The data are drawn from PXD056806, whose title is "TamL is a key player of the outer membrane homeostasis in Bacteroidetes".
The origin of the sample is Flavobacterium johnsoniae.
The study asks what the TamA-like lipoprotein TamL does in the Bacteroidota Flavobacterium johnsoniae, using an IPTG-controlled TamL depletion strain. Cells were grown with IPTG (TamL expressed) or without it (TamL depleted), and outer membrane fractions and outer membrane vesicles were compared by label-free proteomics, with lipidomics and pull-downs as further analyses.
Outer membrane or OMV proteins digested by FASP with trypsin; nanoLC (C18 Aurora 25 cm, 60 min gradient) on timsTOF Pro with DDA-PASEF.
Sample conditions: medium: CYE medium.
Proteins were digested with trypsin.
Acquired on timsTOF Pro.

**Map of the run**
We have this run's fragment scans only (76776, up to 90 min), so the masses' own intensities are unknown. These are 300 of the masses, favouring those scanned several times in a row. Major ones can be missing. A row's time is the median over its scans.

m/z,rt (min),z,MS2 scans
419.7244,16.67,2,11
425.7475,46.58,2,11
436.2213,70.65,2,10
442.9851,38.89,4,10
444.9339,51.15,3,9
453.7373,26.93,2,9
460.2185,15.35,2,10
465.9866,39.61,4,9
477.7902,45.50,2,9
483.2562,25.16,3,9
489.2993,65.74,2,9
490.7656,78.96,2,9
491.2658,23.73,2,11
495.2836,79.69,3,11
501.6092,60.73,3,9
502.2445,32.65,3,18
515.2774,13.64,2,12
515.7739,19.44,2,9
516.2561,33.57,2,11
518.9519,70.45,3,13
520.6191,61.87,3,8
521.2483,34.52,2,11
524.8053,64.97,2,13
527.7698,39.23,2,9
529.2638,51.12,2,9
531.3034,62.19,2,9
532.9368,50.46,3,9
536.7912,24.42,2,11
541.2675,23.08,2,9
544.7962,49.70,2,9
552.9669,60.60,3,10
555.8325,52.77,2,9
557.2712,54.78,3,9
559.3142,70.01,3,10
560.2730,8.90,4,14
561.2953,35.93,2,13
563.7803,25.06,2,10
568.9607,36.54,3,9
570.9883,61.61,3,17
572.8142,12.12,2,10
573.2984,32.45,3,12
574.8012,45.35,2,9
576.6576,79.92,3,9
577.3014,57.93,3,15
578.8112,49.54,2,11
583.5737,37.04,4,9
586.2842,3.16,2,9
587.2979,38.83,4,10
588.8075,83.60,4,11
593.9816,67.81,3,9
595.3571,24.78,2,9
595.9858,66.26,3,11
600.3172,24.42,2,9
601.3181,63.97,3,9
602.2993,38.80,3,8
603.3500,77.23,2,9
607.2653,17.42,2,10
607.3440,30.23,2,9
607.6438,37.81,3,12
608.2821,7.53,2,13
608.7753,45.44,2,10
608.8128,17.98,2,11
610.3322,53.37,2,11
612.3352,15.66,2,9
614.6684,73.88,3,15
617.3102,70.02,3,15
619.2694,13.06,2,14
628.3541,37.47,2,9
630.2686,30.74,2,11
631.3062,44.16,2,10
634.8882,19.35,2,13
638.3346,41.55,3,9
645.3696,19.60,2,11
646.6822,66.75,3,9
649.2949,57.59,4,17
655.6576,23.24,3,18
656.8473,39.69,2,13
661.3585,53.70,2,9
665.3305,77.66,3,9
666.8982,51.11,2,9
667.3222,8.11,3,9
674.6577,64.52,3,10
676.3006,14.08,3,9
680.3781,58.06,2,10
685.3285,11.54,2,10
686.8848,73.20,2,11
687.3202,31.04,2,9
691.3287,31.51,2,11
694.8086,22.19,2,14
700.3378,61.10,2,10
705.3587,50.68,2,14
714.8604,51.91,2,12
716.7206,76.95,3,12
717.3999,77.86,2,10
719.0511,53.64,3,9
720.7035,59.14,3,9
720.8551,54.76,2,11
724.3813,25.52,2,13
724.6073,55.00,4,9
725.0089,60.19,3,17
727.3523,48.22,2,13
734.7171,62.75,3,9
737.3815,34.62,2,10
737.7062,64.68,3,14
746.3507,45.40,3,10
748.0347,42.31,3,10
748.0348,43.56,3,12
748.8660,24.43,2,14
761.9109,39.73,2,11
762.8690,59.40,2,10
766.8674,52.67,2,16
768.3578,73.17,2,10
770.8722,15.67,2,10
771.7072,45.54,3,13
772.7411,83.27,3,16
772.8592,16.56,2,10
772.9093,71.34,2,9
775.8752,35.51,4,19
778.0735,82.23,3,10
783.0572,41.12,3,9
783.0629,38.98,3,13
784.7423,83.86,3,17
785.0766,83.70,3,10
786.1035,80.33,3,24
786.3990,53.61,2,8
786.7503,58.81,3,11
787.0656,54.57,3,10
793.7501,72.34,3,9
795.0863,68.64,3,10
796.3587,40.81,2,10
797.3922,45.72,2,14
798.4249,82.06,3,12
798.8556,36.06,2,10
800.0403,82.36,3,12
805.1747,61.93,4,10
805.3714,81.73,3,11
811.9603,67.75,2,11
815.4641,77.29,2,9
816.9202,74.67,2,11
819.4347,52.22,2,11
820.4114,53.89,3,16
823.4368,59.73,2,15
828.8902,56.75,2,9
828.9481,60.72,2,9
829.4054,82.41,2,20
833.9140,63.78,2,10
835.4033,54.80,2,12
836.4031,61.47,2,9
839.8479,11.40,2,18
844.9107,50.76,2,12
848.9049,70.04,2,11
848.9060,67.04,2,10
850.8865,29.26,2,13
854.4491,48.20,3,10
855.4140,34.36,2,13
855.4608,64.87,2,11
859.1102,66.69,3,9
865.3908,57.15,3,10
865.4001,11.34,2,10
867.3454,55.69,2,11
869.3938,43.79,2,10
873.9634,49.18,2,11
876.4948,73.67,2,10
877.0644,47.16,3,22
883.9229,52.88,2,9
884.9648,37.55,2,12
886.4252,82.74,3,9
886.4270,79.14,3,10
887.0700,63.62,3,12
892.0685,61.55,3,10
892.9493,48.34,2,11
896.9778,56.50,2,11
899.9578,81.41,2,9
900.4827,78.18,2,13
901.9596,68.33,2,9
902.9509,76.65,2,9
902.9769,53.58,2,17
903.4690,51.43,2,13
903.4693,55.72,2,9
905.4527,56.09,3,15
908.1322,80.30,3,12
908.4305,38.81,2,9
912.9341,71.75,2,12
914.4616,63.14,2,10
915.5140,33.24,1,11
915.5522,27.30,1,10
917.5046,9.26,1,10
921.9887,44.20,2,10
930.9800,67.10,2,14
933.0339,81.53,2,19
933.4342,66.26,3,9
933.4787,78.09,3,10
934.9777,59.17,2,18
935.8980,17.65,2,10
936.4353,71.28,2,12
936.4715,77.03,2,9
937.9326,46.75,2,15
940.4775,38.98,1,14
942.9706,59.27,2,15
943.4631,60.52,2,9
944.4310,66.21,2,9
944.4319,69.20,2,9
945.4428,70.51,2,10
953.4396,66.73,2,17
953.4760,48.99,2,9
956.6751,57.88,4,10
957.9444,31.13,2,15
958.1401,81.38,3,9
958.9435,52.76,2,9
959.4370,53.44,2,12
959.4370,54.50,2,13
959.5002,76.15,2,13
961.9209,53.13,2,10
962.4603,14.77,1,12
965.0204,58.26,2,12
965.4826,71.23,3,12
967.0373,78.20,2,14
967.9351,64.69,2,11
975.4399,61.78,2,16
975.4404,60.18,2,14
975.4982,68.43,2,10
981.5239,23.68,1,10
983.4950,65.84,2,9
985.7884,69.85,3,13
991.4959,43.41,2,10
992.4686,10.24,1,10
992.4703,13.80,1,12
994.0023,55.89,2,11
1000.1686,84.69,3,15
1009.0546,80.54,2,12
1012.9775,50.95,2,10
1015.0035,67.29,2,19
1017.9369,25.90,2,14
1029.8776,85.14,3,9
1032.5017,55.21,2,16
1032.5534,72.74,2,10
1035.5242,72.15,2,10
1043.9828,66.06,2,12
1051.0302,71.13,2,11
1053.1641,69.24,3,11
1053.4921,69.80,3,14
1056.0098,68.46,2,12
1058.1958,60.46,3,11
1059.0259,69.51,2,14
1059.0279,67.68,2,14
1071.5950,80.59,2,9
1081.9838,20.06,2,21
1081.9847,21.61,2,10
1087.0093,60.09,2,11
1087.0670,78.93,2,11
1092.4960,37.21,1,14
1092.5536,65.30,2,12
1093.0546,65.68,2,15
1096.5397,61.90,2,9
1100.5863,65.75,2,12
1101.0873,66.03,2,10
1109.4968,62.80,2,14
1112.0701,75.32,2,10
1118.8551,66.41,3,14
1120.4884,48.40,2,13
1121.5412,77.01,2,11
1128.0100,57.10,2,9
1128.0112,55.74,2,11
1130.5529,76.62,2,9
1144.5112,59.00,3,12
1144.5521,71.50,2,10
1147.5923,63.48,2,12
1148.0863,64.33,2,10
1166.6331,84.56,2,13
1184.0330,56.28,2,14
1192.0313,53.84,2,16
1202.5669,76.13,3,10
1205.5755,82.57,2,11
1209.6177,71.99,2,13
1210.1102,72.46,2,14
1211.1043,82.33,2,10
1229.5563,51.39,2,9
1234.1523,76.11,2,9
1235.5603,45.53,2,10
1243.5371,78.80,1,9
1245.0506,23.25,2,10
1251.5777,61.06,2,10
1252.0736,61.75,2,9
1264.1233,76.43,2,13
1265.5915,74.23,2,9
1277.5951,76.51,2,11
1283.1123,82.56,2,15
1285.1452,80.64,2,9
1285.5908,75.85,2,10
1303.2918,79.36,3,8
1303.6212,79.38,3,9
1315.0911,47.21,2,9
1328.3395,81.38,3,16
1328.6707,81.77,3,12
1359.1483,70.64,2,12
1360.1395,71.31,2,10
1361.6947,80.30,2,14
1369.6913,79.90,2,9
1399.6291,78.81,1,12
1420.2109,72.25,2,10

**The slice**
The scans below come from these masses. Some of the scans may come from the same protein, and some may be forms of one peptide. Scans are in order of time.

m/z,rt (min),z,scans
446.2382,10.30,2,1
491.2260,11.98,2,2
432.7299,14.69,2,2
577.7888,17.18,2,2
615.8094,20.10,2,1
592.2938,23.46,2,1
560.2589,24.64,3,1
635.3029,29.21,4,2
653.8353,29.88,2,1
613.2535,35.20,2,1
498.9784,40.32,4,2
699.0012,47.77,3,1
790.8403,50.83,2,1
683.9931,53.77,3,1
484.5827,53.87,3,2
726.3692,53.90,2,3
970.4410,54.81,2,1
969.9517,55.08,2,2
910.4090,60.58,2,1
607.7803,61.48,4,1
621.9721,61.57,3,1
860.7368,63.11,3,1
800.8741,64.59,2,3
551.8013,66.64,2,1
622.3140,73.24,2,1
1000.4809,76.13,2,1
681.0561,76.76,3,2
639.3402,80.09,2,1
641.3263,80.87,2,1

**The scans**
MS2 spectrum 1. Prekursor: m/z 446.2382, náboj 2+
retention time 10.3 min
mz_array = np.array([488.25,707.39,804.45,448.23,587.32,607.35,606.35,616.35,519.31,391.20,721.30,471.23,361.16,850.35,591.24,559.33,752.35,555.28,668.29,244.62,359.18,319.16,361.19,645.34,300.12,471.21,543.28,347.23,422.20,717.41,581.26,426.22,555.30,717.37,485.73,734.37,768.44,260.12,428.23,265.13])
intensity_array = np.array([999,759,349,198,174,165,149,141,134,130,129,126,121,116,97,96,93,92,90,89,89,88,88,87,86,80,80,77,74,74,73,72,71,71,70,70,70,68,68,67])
Peak identities: 347.23 -> y3 +LSK | 519.31 -> y5 +TA | 606.35 -> y6 +S | 707.39 -> y7 +T | 804.45 -> y8 +P
Peptide matches:
#1 SPTSTALSK (0.90)
From: Multicopper oxidase, type 3 (Fjoh_3078, A5FFC4)

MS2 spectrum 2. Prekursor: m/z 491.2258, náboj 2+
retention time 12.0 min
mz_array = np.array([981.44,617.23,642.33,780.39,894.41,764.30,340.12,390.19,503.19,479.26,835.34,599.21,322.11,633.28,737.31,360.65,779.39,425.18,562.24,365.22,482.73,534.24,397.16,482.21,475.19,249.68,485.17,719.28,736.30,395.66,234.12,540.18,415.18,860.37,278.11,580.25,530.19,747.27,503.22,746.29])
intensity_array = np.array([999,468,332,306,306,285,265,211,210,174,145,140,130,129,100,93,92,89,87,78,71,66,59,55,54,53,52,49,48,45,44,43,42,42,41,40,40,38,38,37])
Peak identities: 365.22 -> y3 +FAK | 479.26 -> y4 +N | 642.33 -> y5 +Y | 779.39 -> y6 +H | 390.19 -> y6++ | 894.41 -> y7 +D | 340.12 -> b3 +SDH | 503.19 -> b4 +Y | 617.23 -> b5 +N | 764.30 -> b6 +F | 835.34 -> b7 +A | 322.11 -> b3-H2O | 485.17 -> b4-H2O | 599.21 -> b5-H2O | 746.29 -> b6-H2O | 747.27 -> b6-NH3 | 475.19 -> a4 | 736.30 -> a6 | 482.21 -> p-H2O++ | 981.44 -> p | 425.18 -> internal YNF | 562.24 -> internal HYNF
Peptide matches:
#1 SDHYNFAK (0.99)
From: Peptidase family M28 (SAMN05444388_102191, A0A1M5IP66)

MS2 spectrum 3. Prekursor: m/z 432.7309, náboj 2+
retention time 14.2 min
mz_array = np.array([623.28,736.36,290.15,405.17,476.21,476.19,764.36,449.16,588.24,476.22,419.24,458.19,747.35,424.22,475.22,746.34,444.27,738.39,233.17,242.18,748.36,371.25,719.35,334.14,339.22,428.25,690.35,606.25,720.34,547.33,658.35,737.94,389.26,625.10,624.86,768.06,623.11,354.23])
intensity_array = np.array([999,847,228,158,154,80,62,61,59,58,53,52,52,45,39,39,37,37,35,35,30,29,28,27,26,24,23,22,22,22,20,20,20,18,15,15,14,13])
Peak identities: 290.15 -> y2 +DR | 405.17 -> y3 +D | 476.21 -> y4 +A | 623.28 -> y5 +F | 736.36 -> y6 +L | 242.18 -> b2 +KL | 389.26 -> b3 +F | 690.35 -> b6 +ADD | 458.19 -> y4-H2O | 606.25 -> y5-NH3 | 371.25 -> b3-H2O | 424.22 -> p-NH3++ | 334.14 -> internal FAD | 449.16 -> internal FADD
Peptide matches:
#1 KLFADDR (0.99)
From: Multicopper oxidase, type 3 (Fjoh_3078, A5FFC4)

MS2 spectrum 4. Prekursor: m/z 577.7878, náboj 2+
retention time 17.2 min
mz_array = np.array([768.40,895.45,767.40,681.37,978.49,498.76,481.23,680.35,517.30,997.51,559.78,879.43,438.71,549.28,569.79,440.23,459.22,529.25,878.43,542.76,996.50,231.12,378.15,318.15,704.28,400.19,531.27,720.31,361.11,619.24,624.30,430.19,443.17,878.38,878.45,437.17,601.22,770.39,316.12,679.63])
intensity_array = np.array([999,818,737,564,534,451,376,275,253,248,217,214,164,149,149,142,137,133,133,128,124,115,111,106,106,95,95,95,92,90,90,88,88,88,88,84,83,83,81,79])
Peak identities: 517.30 -> y5 | 680.35 -> y6 +Y | 767.40 -> y7 +S | 895.45 -> y8 +Q | 996.50 -> y9 +T | 498.76 -> y9++ | 549.28 -> y10++ +T | 878.43 -> y8-NH3 | 978.49 -> y9-H2O | 437.17 -> internal SYGE
Peptide matches:
#1 GTTQSYGEAIK (0.99)
From: Multicopper oxidase, type 3 (Fjoh_3078, A5FFC4)

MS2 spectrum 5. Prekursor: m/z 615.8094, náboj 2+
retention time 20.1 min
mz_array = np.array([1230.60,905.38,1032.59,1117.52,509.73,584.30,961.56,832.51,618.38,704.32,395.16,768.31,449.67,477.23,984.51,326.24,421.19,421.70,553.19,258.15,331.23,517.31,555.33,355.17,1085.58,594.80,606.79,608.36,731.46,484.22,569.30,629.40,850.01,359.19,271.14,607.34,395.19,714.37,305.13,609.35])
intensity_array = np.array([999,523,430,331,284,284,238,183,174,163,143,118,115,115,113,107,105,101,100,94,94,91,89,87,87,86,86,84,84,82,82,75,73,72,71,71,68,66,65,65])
Peak identities: 768.31 -> y6 | 905.38 -> y7 +H | 509.73 -> y8++ +L | 1117.52 -> y9 +V | 326.24 -> b3 +IVL | 305.13 -> y2-NH3 | 704.32 -> y6-CH4SO | 606.79 -> p-H2O++
Peptide matches:
#1 IVLHNNSMM[Oxidation]R (0.65)
#2 IVLHNNSM[Oxidation]MR (0.25)
These differ only in where the modification sits.
From: Multicopper oxidase, type 3 (Fjoh_3078, A5FFC4)

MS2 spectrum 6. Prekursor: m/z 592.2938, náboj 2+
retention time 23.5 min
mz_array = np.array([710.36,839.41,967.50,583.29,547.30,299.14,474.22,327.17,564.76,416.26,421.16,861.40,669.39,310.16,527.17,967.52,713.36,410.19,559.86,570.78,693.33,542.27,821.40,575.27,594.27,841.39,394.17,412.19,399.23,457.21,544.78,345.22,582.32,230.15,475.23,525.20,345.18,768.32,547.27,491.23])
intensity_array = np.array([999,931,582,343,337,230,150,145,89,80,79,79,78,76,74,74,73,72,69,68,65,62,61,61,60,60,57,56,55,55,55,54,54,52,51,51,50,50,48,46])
Peak identities: 345.22 -> y3 +GLR | 416.26 -> y4 +A | 547.30 -> y5 +M | 710.36 -> y6 +Y | 839.41 -> y7 +E | 967.50 -> y8 +K | 345.18 -> b3 +TDK | 474.22 -> b4 +E | 768.32 -> b6 +YM | 399.23 -> y4-NH3 | 821.40 -> y7-H2O | 327.17 -> b3-H2O | 583.29 -> p-H2O++
Peptide matches:
#1 TDKEYMAGLR (0.99)
From: Multicopper oxidase, type 3 (Fjoh_3078, A5FFC4)

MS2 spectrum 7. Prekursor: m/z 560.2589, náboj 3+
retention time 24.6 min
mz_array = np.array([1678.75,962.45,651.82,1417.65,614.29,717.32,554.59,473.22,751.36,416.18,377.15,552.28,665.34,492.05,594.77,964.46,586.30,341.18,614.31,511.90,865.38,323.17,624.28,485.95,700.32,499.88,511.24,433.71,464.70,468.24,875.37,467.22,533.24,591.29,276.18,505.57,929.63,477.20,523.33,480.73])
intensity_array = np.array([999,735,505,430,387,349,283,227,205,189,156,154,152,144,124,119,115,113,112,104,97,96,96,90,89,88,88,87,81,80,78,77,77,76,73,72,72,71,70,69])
Peak identities: 467.22 -> y3 +YER | 614.29 -> y4 +F | 751.36 -> y5 +H | 865.38 -> y6 +N | 962.45 -> y7 +P | 651.82 -> y10++ +PKD | 1417.65 -> y11 +D | 377.15 -> b3 +FND | 717.32 -> b6 +PKD | 464.70 -> b8++ +PN | 533.24 -> b9++ +H | 473.22 -> y7-NH3++ | 594.77 -> y9-NH3++ | 700.32 -> y11-H2O++ | 554.59 -> p-NH3+++ | 1678.75 -> p | 341.18 -> internal DPK | 552.28 -> internal PKDPN
Peptide matches:
#1 FNDPKDPNHFYER (0.99)
From: Peptidase family M28 (SAMN05444388_102191, A0A1M5IP66)

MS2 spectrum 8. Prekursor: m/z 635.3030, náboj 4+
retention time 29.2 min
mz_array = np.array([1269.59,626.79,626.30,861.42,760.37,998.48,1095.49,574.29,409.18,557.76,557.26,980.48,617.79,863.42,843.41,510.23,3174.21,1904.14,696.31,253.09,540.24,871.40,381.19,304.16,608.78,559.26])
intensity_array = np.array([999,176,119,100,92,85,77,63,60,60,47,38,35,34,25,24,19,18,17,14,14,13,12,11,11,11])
Peak identities: none made
Peptide matches: not identified

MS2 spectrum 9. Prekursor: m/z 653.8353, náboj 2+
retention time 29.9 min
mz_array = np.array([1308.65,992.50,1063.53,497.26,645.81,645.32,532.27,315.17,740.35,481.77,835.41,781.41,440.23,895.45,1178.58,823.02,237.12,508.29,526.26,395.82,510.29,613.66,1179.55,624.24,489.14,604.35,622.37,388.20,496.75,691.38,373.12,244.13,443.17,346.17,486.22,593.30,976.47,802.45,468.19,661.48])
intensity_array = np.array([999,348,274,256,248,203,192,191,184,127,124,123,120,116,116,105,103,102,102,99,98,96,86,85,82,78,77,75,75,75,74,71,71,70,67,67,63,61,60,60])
Peak identities: 508.29 -> y4 | 781.41 -> y6 +C[Carbamidomethyl]L | 895.45 -> y7 +N | 992.50 -> y8 +P | 496.75 -> y8++ | 1063.53 -> y9 +A | 532.27 -> y9++ | 1178.58 -> y10 +D | 244.13 -> b2 +KD | 315.17 -> b3 +A | 526.26 -> b5 +PN | 604.35 -> y5-NH3 | 645.32 -> p-NH3++ | 645.81 -> p-NH3++ iso1
Peptide matches:
#1 KDAPNC[Carbamidomethyl]LYLGR (0.99)
From: Glutamine--fructose-6-phosphate aminotransferase [isomerizing] (glmS, A0A1M5R4V5)

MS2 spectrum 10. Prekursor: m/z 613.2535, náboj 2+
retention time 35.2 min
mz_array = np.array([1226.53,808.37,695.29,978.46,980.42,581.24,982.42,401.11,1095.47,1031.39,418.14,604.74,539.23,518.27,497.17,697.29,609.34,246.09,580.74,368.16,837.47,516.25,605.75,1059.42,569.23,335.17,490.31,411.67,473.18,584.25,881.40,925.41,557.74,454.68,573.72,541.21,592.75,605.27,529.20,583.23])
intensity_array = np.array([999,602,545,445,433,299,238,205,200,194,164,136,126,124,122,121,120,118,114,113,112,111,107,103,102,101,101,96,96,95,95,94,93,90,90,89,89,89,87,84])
Peak identities: 335.17 -> y3 +GMK | 581.24 -> y5 +DM | 695.29 -> y6 +N | 808.37 -> y7 +L | 980.42 -> y9 +GD | 246.09 -> b2 +MN | 418.14 -> b4 +GD | 539.23 -> y10-NH3++ | 401.11 -> b4-NH3 | 604.74 -> p-NH3++
Peptide matches:
#1 MNGDLNDMGMK (0.99)
From: Multicopper oxidase, type 3 (Fjoh_3078, A5FFC4)

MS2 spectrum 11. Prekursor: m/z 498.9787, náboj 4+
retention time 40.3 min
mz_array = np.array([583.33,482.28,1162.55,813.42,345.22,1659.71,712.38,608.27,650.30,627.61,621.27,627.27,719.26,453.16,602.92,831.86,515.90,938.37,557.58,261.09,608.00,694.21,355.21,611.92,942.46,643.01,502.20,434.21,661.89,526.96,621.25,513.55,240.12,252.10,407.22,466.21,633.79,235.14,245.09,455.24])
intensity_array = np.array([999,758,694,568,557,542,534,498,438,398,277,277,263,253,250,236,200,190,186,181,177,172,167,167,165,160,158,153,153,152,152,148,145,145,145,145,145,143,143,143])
Peak identities: 345.22 -> y3 +IGR | 482.28 -> y4 +H | 583.33 -> y5 +T | 712.38 -> y6 +E | 813.42 -> y7 +T | 407.22 -> y7++ | 942.46 -> y8 +E | 1162.55 -> y10 +GY | 650.30 -> y11++ +H | 515.90 -> y13+++ +DM | 1659.71 -> y14 +N | 608.27 -> y15+++ +Y | 627.27 -> y16+++ +G | 627.61 -> y16+++ iso1
Peptide matches:
#1 LGYNDMHGYETETHIGR (0.99)
From: Multicopper oxidase, type 3 (Fjoh_3078, A5FFC4)

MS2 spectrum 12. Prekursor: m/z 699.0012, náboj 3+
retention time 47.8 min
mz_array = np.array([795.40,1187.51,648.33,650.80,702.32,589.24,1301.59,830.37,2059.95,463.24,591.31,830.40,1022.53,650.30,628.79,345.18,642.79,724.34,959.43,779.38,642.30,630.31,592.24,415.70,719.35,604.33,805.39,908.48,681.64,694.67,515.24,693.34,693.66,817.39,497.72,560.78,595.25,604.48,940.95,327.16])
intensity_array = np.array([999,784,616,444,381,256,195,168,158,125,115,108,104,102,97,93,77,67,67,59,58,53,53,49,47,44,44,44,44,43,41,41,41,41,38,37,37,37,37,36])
Peak identities: 463.24 -> y4 | 591.31 -> y5 +Q | 648.33 -> y6 +G | 795.40 -> y7 +F | 908.48 -> y8 +L | 1022.53 -> y9 +N | 345.18 -> b3 +RMG | 589.24 -> b5 +ED | 702.32 -> b6 +I | 830.37 -> b7 +Q | 415.70 -> b7++ | 959.43 -> b8 +E | 1187.51 -> b10 +NN | 650.80 -> b11++ +L | 724.34 -> b12++ +F | 630.31 -> y6-H2O | 327.16 -> b3-H2O | 642.30 -> b11-NH3++ | 693.34 -> p-NH3+++
Peptide matches:
#1 RMGEDIQENNLFGQTNTK (0.99)
From: Multicopper oxidase, type 3 (Fjoh_3078, A5FFC4)

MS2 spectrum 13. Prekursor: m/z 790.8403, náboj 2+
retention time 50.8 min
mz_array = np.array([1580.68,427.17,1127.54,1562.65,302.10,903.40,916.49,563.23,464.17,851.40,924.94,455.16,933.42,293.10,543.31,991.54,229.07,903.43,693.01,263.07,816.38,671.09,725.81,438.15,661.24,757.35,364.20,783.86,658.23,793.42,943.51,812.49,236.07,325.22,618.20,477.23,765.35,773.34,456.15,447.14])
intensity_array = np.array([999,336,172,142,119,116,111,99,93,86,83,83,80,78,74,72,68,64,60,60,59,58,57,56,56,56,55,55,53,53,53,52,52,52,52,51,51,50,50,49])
Peak identities: 816.38 -> y6 | 903.40 -> y7 +S | 464.17 -> b4 | 229.07 -> b2-NH3 | 447.14 -> b4-NH3 | 661.24 -> b6-NH3
Peptide matches:
#1 MNAM[Oxidation]DVSDVYYEK (0.80)
#2 M[Oxidation]NAMDVSDVYYEK (0.10)
These differ only in where the modification sits.
From: Multicopper oxidase, type 3 (Fjoh_3078, A5FFC4)

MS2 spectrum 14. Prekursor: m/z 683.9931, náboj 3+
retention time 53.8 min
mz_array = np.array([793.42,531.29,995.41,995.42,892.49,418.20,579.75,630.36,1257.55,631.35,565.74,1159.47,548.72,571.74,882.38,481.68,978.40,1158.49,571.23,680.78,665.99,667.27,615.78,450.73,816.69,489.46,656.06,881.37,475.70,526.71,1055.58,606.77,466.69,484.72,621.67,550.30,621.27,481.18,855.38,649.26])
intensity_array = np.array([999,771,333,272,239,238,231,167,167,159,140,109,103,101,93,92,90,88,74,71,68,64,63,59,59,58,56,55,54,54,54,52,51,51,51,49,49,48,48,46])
Peak identities: 418.20 -> y4 | 531.29 -> y5 +I | 630.36 -> y6 +V | 793.42 -> y7 +Y | 892.49 -> y8 +V | 881.37 -> b8 | 995.42 -> b9 +N | 1158.49 -> b10 +Y | 579.75 -> b10++ | 1257.55 -> b11 +V | 649.26 -> b6-NH3 | 978.40 -> b9-NH3 | 571.23 -> b10-NH3++ | 571.74 -> b10-NH3++ iso1
Peptide matches:
#1 DVEHANTNNYVYVIGADR (0.90)
From: Peptidase family M28 (SAMN05444388_102191, A0A1M5IP66)

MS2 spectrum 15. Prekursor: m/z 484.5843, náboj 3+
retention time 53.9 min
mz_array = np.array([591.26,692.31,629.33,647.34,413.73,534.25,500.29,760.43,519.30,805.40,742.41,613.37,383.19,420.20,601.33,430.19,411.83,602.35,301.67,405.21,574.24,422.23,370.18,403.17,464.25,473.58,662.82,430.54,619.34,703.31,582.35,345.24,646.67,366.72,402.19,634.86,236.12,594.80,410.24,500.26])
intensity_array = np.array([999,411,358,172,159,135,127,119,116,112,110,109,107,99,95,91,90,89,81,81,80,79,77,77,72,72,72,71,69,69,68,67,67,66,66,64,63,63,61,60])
Peak identities: 420.20 -> y3 +MNR | 534.25 -> y4 +N | 591.26 -> y5 +G | 692.31 -> y6 +T | 805.40 -> y7 +L | 647.34 -> b5 | 760.43 -> b6 +L | 402.19 -> y3-H2O | 403.17 -> y3-NH3 | 574.24 -> y5-NH3 | 500.29 -> b4-H2O | 629.33 -> b5-H2O | 742.41 -> b6-H2O | 422.23 -> b7-H2O++ | 405.21 -> internal KFE
Peptide matches:
#1 ELKFELTGNMNR (0.90)
From: Multicopper oxidase, type 3 (Fjoh_3078, A5FFC4)

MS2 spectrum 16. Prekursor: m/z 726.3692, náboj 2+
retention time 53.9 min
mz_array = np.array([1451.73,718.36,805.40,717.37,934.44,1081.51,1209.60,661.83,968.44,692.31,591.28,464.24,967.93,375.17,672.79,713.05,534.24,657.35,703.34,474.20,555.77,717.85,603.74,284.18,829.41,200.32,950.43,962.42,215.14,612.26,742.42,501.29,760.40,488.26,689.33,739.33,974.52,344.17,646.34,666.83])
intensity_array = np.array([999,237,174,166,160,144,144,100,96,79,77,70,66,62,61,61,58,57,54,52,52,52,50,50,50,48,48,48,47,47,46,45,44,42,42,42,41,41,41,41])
The same neutral mass as scan 15, at another charge and at about the same time. Shared peaks include that scan's y4, y6 and y7.
Peak identities: 534.24 -> y4 | 692.31 -> y6 +TG | 805.40 -> y7 +L | 934.44 -> y8 +E | 1081.51 -> y9 +F | 1209.60 -> y10 +K | 661.83 -> y11++ +L | 742.42 -> b6-H2O | 215.14 -> a2 | 717.37 -> p-H2O++ | 717.85 -> p-NH3++ | 1451.73 -> p
Peptide matches:
#1 ELKFELTGNMNR (0.99)
From: Multicopper oxidase, type 3 (Fjoh_3078, A5FFC4)

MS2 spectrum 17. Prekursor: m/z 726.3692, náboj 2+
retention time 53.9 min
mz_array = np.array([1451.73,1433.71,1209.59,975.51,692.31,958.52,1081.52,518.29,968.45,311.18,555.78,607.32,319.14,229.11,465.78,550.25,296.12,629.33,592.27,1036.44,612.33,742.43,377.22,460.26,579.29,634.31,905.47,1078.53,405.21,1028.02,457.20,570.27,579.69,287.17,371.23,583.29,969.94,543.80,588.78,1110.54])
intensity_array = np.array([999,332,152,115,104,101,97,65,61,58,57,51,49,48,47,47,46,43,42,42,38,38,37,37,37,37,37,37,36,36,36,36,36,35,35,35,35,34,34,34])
The same precursor as scan 16 and at about the same time. The peaks in common include that scan's y6, y9 and y10.
Peak identities: 692.31 -> y6 | 1081.52 -> y9 +FEL | 1209.59 -> y10 +K | 371.23 -> b3 +ELK | 518.29 -> b4 +F | 629.33 -> b5-H2O | 742.43 -> b6-H2O | 1451.73 -> p
Peptide matches:
#1 ELKFELTGNMNR (0.90)
From: Multicopper oxidase, type 3 (Fjoh_3078, A5FFC4)

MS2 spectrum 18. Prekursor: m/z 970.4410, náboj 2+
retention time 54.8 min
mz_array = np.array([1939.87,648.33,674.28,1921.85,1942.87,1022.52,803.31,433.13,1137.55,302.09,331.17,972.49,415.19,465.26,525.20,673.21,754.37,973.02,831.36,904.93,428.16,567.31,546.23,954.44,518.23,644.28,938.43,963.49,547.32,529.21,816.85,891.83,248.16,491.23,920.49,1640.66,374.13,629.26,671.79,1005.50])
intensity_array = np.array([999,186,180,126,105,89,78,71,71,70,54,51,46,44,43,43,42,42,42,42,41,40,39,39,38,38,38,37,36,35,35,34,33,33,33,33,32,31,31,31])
Peak identities: 248.16 -> y2 +TK | 648.33 -> y6 | 1022.52 -> y9 +NLF | 1137.55 -> y10 +N[Deamidated] | 754.37 -> y13++ +IQE | 904.93 -> y16++ +GED | 546.23 -> b5 | 674.28 -> b6 +Q | 803.31 -> b7 +E | 1005.50 -> y9-NH3 | 518.23 -> a5 | 1939.87 -> p
Peptide matches:
#1 MGEDIQEN[Deamidated]NLFGQTNTK (0.98)
From: Multicopper oxidase, type 3 (Fjoh_3078, A5FFC4)

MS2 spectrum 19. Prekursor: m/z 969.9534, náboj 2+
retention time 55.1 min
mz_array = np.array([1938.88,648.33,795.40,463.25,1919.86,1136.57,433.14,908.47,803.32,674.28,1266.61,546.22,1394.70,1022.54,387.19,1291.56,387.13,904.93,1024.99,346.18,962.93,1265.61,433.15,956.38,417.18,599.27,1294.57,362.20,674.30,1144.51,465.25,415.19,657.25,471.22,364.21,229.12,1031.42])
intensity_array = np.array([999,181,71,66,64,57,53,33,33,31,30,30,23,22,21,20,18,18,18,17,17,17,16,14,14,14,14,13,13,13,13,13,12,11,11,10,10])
Against scan 18, this peptide measures about 0.98 Da lighter. The peaks in common include scan 18's b5, b6, b7 and y6. Shifted by that mass: that scan's y10 to 1136.57.
Peak identities: 362.20 -> y3 +NTK | 463.25 -> y4 +T | 648.33 -> y6 +GQ | 795.40 -> y7 +F | 908.47 -> y8 +L | 1136.57 -> y10 +NN | 1265.61 -> y11 +E | 433.14 -> b4 | 546.22 -> b5 +I | 674.28 -> b6 +Q | 803.32 -> b7 +E | 1031.42 -> b9 +NN | 1144.51 -> b10 +L | 1291.56 -> b11 +F | 657.25 -> b6-NH3 | 1938.88 -> p | 471.22 -> internal ENNL
Peptide matches:
#1 MGEDIQENNLFGQTNTK (0.99)
From: Multicopper oxidase, type 3 (Fjoh_3078, A5FFC4)

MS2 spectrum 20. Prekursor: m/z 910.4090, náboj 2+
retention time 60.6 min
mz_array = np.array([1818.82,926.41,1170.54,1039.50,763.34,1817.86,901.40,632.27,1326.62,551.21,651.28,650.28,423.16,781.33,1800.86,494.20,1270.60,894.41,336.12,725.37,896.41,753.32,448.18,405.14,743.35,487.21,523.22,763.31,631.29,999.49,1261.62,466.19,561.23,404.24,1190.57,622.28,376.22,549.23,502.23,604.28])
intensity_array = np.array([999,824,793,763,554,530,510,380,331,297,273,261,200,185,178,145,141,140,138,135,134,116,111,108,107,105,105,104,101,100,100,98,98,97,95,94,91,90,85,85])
Peak identities: 763.34 -> y7 | 926.41 -> y8 +Y | 1039.50 -> y9 +L | 1170.54 -> y10 +M | 1326.62 -> y12 +GV | 336.12 -> b3 +GYD | 423.16 -> b4 +S | 494.20 -> b5 +A | 551.21 -> b6 +G | 650.28 -> b7 +V | 781.33 -> b8 +M | 894.41 -> b9 +L | 631.29 -> y6-NH3 | 405.14 -> b4-H2O | 632.27 -> b7-H2O | 763.31 -> b8-H2O | 466.19 -> a5 | 523.22 -> a6 | 901.40 -> p-H2O++
Peptide matches:
#1 GYDSAGVMLYDDESGIK (0.99)
From: Glutamine--fructose-6-phosphate aminotransferase [isomerizing] (glmS, A0A1M5R4V5)

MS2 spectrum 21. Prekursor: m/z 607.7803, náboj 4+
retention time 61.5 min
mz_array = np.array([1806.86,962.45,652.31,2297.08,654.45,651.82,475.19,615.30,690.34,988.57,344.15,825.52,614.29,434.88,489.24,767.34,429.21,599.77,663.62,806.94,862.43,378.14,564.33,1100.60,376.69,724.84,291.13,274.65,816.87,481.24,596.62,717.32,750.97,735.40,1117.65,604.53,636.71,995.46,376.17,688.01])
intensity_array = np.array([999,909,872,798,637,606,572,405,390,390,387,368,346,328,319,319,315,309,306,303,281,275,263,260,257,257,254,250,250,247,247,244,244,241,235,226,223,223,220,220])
Compared with scan 7, the neutral mass is about 749.34 Da heavier. Shared peaks include that scan's y4, y7 and y10++.
Peak identities: 614.29 -> y4 | 376.17 -> y5++ +H | 962.45 -> y7 +PN | 651.82 -> y10++ +PKD | 434.88 -> y10+++ | 1806.86 -> y14 | 690.34 -> y16+++ +DF | 2297.08 -> y18 +DL | 475.19 -> b4 | 724.84 -> b12-H2O++ | 344.15 -> internal DLD
Peptide matches:
#1 MDLDFKFNDPKDPNHFYER (0.90)
From: Peptidase family M28 (SAMN05444388_102191, A0A1M5IP66)

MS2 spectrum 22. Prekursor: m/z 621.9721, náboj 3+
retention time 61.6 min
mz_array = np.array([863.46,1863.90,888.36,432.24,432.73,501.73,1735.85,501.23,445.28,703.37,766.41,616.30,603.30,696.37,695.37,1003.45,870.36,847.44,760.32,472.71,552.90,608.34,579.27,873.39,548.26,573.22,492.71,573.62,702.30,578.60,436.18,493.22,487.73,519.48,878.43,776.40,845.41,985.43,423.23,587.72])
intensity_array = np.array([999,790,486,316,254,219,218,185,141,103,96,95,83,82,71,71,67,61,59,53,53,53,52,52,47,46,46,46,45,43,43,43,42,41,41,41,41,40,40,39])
Peak identities: 445.28 -> y4 | 608.34 -> y5 +Y | 695.37 -> y6 +S | 766.41 -> y7 +A | 863.46 -> y8 +P | 432.24 -> y8++ | 776.40 -> y13++ | 1735.85 -> y15 +S[Dehydrated]D | 888.36 -> b8 | 501.23 -> b9++ +I | 423.23 -> y8-H2O++ | 870.36 -> b8-H2O | 436.18 -> b8-NH3++ | 492.71 -> b9-NH3++ | 616.30 -> p-NH3+++ | 1863.90 -> p | 501.73 -> b9++ iso1
Peptide matches:
#1 GAS[Dehydrated]DFYQHIPASYLNAK (0.50)
#2 GASD[Dehydrated]FYQHIPASYLNAK (0.35)
These differ only in where the modification sits.
From: Peptidase family M28 (SAMN05444388_102191, A0A1M5IP66)

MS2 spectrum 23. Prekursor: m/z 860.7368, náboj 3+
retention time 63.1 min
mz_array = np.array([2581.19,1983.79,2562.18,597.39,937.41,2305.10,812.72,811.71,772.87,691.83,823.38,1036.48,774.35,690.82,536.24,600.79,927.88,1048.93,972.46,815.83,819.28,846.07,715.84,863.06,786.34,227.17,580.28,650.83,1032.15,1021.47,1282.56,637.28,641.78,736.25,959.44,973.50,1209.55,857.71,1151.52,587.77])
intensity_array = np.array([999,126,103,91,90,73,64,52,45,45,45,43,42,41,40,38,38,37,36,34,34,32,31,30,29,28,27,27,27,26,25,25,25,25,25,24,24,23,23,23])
Peak identities: 536.24 -> y4 | 637.28 -> y5 +T | 774.35 -> y6 +H | 937.41 -> y7 +Y | 1036.48 -> y8 +V | 690.82 -> y11++ +VMN | 927.88 -> y15++ | 1983.79 -> y16 +E | 1048.93 -> y17++ +I | 227.17 -> b2 +LI | 597.39 -> b5 +EKI | 600.79 -> b10++ | 715.84 -> b12++ +VM | 772.87 -> b13++ +N | 972.46 -> b16++ +VYH
Peptide matches:
#1 LIEKIEEDDDVMNVYHTMKEE (0.99)
From: Probable transcriptional regulatory protein Fjoh_2560 (Fjoh_2560, A5FGS7)

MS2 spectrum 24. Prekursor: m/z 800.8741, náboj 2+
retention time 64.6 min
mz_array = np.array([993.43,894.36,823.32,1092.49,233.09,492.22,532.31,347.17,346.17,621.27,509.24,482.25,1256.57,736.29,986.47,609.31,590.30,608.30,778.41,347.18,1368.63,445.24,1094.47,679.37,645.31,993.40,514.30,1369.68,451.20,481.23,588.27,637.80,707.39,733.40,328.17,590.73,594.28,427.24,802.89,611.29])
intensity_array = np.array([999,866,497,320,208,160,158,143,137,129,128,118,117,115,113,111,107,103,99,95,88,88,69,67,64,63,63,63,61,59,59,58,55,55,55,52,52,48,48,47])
Peak identities: 492.22 -> y4 | 621.27 -> y5 +E | 736.29 -> y6 +D | 823.32 -> y7 +S | 894.36 -> y8 +A | 993.43 -> y9 +V | 1092.49 -> y10 +V | 1368.63 -> y12 +LY | 233.09 -> b2 +TM | 346.17 -> b3 +L | 509.24 -> b4 +Y | 608.30 -> b5 +V | 707.39 -> b6 +V | 778.41 -> b7 +A | 328.17 -> b3-H2O | 590.30 -> b5-H2O
Peptide matches:
#1 TMLYVVASDEMEGR (0.99)
From: Peptidase family M28 (SAMN05444388_102191, A0A1M5IP66)

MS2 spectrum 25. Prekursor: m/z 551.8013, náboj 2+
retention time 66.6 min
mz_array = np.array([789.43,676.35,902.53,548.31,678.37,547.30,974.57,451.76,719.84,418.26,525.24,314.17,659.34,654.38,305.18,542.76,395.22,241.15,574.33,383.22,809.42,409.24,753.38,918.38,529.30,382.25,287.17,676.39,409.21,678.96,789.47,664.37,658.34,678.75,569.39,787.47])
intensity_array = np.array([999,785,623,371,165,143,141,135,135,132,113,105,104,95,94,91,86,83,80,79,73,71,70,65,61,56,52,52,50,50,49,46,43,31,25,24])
Peak identities: 418.26 -> y4 | 547.30 -> y5 +E | 676.35 -> y6 +E | 789.43 -> y7 +L | 395.22 -> y7++ | 902.53 -> y8 +I | 451.76 -> y8++ | 314.17 -> b3 +EAI | 287.17 -> y3-H2O | 529.30 -> y5-H2O | 658.34 -> y6-H2O | 409.24 -> b4-H2O
Peptide matches:
#1 EAILEELTGK (0.99)
From: Transcriptional regulator, TetR family (SAMN05444388_10753, A0A1B2U3F4)

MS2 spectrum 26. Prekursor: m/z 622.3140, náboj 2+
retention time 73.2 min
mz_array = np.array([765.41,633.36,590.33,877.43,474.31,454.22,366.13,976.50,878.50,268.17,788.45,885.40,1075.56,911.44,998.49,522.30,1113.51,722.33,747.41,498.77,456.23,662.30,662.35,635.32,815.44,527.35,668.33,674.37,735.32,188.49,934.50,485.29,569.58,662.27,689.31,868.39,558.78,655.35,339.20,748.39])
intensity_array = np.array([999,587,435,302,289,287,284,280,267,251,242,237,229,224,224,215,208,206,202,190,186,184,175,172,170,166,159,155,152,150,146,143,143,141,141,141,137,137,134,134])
Peak identities: 522.30 -> y4 | 765.41 -> y6 +DK | 878.50 -> y7 +L | 366.13 -> b3 +SDY | 722.33 -> b6 +LDK | 885.40 -> b7 +Y | 633.36 -> y5-NH3 | 747.41 -> y6-H2O | 748.39 -> y6-NH3
Peptide matches:
#1 SDYLDKYLNI (0.99)
From: CBS domain-containing protein (SAMN05444388_101218, A0A1M5G1V7)

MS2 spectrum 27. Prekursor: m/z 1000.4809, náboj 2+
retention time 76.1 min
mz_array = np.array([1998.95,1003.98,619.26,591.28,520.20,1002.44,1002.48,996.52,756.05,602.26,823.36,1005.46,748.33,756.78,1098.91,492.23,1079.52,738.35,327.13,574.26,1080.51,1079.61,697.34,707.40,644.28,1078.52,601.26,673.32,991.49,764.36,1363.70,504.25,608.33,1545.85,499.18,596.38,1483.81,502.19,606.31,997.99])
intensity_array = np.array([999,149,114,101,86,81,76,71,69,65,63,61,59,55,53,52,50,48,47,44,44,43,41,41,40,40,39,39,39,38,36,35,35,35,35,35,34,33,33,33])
Peak identities: 606.31 -> y6 | 1078.52 -> y10 | 520.20 -> b5 | 619.26 -> b6 +V | 823.36 -> b8 +FG | 1363.70 -> y13-H2O | 502.19 -> b5-H2O | 601.26 -> b6-H2O | 748.33 -> b7-H2O | 991.49 -> p-H2O++ | 1079.52 -> y10 iso1
Peptide matches:
#1 EN[Deamidated]GAFVFGVC[Carbamidomethyl]NVVGSSISR (0.80)
From: Glutamine--fructose-6-phosphate aminotransferase [isomerizing] (glmS, A0A1M5R4V5), if the peptide is right

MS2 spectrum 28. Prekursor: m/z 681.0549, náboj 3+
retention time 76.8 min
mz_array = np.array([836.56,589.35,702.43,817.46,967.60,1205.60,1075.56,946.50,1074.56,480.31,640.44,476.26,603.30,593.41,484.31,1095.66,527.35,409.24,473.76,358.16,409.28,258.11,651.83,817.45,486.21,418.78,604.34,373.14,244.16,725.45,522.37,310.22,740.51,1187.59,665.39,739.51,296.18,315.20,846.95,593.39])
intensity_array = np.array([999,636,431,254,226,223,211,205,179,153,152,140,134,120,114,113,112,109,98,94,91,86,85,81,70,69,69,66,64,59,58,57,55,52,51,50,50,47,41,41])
Peak identities: 244.16 -> y2 +PK | 315.20 -> y3 +A | 527.35 -> y5 +VI | 640.44 -> y6 +I | 739.51 -> y7 +V | 836.56 -> y8 +P | 418.78 -> y8++ | 967.60 -> y9 +M | 484.31 -> y9++ | 1095.66 -> y10 +Q | 476.26 -> b5 | 589.35 -> b6 +L | 702.43 -> b7 +I | 817.46 -> b8 +D | 409.24 -> b8++ | 946.50 -> b9 +E | 473.76 -> b9++ | 1074.56 -> b10 +Q | 1205.60 -> b11 +M | 603.30 -> b11++ | 651.83 -> b12++ +P | 604.34 -> y11-NH3++ | 1187.59 -> b11-H2O | 258.11 -> internal EQ | 310.22 -> internal PVI | 358.16 -> internal IDE | 409.28 -> internal PVIV | 522.37 -> internal PVIVI | 593.41 -> internal PVIVIA | 1075.56 -> b10 iso1
Peptide matches:
#1 HGPIALIDEQMPVIVIAPK (0.99)
From: Glutamine--fructose-6-phosphate aminotransferase [isomerizing] (glmS, A0A1M5R4V5)

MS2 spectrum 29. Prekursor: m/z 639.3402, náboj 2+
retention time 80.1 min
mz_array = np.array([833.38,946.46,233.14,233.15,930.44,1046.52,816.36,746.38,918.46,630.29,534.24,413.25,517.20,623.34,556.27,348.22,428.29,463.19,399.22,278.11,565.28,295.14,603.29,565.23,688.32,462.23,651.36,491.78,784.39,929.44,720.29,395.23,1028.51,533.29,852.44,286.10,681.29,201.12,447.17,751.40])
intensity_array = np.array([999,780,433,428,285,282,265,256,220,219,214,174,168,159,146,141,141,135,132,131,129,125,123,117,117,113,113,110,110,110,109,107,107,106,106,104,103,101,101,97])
Peak identities: 233.15 -> y2 +TL | 278.11 -> b2 +YN | 463.19 -> b4 +AN | 534.24 -> b5 +A | 833.38 -> b8 +LAD | 946.46 -> b9 +I | 517.20 -> b5-NH3 | 630.29 -> b6-NH3 | 816.36 -> b8-NH3 | 929.44 -> b9-NH3 | 1028.51 -> b10-NH3 | 918.46 -> a9 | 201.12 -> internal VT | 399.22 -> internal ADIV
Peptide matches:
#1 YNANALADIVTL (0.99)
From: Multicopper oxidase, type 3 (Fjoh_3078, A5FFC4)

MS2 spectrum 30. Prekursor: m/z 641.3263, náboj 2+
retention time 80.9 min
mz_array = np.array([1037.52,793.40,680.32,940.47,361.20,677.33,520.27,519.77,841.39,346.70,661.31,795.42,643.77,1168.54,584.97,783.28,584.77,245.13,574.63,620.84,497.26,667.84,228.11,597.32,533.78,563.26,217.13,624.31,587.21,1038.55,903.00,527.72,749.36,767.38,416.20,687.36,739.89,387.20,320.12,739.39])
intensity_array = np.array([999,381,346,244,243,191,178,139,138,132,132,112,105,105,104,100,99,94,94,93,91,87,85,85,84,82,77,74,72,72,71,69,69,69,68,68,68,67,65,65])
Peak identities: 361.20 -> y2 +WR | 680.32 -> y5 +GFD | 793.40 -> y6 +I | 940.47 -> y7 +F | 1037.52 -> y8 +P | 677.33 -> internal PFIGFD
Peptide matches:
#1 LMPFIGFDWR (0.99)
From: Multicopper oxidase, type 3 (Fjoh_3078, A5FFC4)

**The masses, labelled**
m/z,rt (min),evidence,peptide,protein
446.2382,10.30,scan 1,SPTSTALSK,"Multicopper oxidase, type 3 (A5FFC4)"
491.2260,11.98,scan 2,SDHYNFAK,Peptidase family M28 (A0A1M5IP66)
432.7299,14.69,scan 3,KLFADDR,"Multicopper oxidase, type 3 (A5FFC4)"
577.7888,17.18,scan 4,GTTQSYGEAIK,"Multicopper oxidase, type 3 (A5FFC4)"
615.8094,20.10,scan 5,IVLHNNSMM[Oxidation]R (site uncertain),"Multicopper oxidase, type 3 (A5FFC4)"
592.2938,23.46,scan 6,TDKEYMAGLR,"Multicopper oxidase, type 3 (A5FFC4)"
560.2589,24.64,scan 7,FNDPKDPNHFYER,Peptidase family M28 (A0A1M5IP66)
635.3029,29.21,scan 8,unlabelled,-
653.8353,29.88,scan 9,KDAPNC[Carbamidomethyl]LYLGR,glmS
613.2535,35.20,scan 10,MNGDLNDMGMK,"Multicopper oxidase, type 3 (A5FFC4)"
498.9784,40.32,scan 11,LGYNDMHGYETETHIGR,"Multicopper oxidase, type 3 (A5FFC4)"
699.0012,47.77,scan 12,RMGEDIQENNLFGQTNTK,"Multicopper oxidase, type 3 (A5FFC4)"
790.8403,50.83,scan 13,MNAM[Oxidation]DVSDVYYEK (site uncertain),"Multicopper oxidase, type 3 (A5FFC4)"
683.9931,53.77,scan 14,DVEHANTNNYVYVIGADR,Peptidase family M28 (A0A1M5IP66)
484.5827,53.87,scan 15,ELKFELTGNMNR,"Multicopper oxidase, type 3 (A5FFC4)"
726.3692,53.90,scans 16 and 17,ELKFELTGNMNR,"Multicopper oxidase, type 3 (A5FFC4)"
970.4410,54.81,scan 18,MGEDIQEN[Deamidated]NLFGQTNTK,"Multicopper oxidase, type 3 (A5FFC4)"
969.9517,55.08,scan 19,MGEDIQENNLFGQTNTK,"Multicopper oxidase, type 3 (A5FFC4)"
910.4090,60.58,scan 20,GYDSAGVMLYDDESGIK,glmS
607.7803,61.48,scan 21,MDLDFKFNDPKDPNHFYER,Peptidase family M28 (A0A1M5IP66)
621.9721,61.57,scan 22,GAS[Dehydrated]DFYQHIPASYLNAK (site uncertain),Peptidase family M28 (A0A1M5IP66)
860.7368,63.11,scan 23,LIEKIEEDDDVMNVYHTMKEE,Fjoh_2560
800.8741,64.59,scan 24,TMLYVVASDEMEGR,Peptidase family M28 (A0A1M5IP66)
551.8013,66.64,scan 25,EAILEELTGK,"Transcriptional regulator, TetR family (A0A1B2U3F4)"
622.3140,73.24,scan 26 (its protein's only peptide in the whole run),SDYLDKYLNI,CBS domain-containing protein (A0A1M5G1V7) (rests on one peptide)
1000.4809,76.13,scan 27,EN[Deamidated]GAFVFGVC[Carbamidomethyl]NVVGSSISR (uncertain),"glmS, if the peptide is right"
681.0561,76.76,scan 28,HGPIALIDEQMPVIVIAPK,glmS
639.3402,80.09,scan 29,YNANALADIVTL,"Multicopper oxidase, type 3 (A5FFC4)"
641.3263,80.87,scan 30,LMPFIGFDWR,"Multicopper oxidase, type 3 (A5FFC4)"

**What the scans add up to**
- Scans 1, 3, 4, 5, 6, 10, 11, 12, 13, 15, 16, 17, 18, 19, 29 and 30: 13 peptides of Multicopper oxidase, type 3 (Fjoh_3078, A5FFC4). These scans cover residues 298-308, 323-335, 462-472, 526-537, 544-552, 558-569, 595-604, 689-695, 729-745, 753-762, 765-782 and 835-844 of its 871 residues.
- Scans 2, 7, 14, 21, 22 and 24: 6 peptides of Peptidase family M28 (SAMN05444388_102191, A0A1M5IP66). These scans cover residues 45-58, 86-102, 220-237 and 256-282 of its 341 residues.
- Scans 9, 20 and 28: 3 peptides of Glutamine--fructose-6-phosphate aminotransferase [isomerizing] (glmS, A0A1M5R4V5). These scans cover residues 28-44, 470-480 and 512-530 of its 616 residues. Scan 27 may belong here too.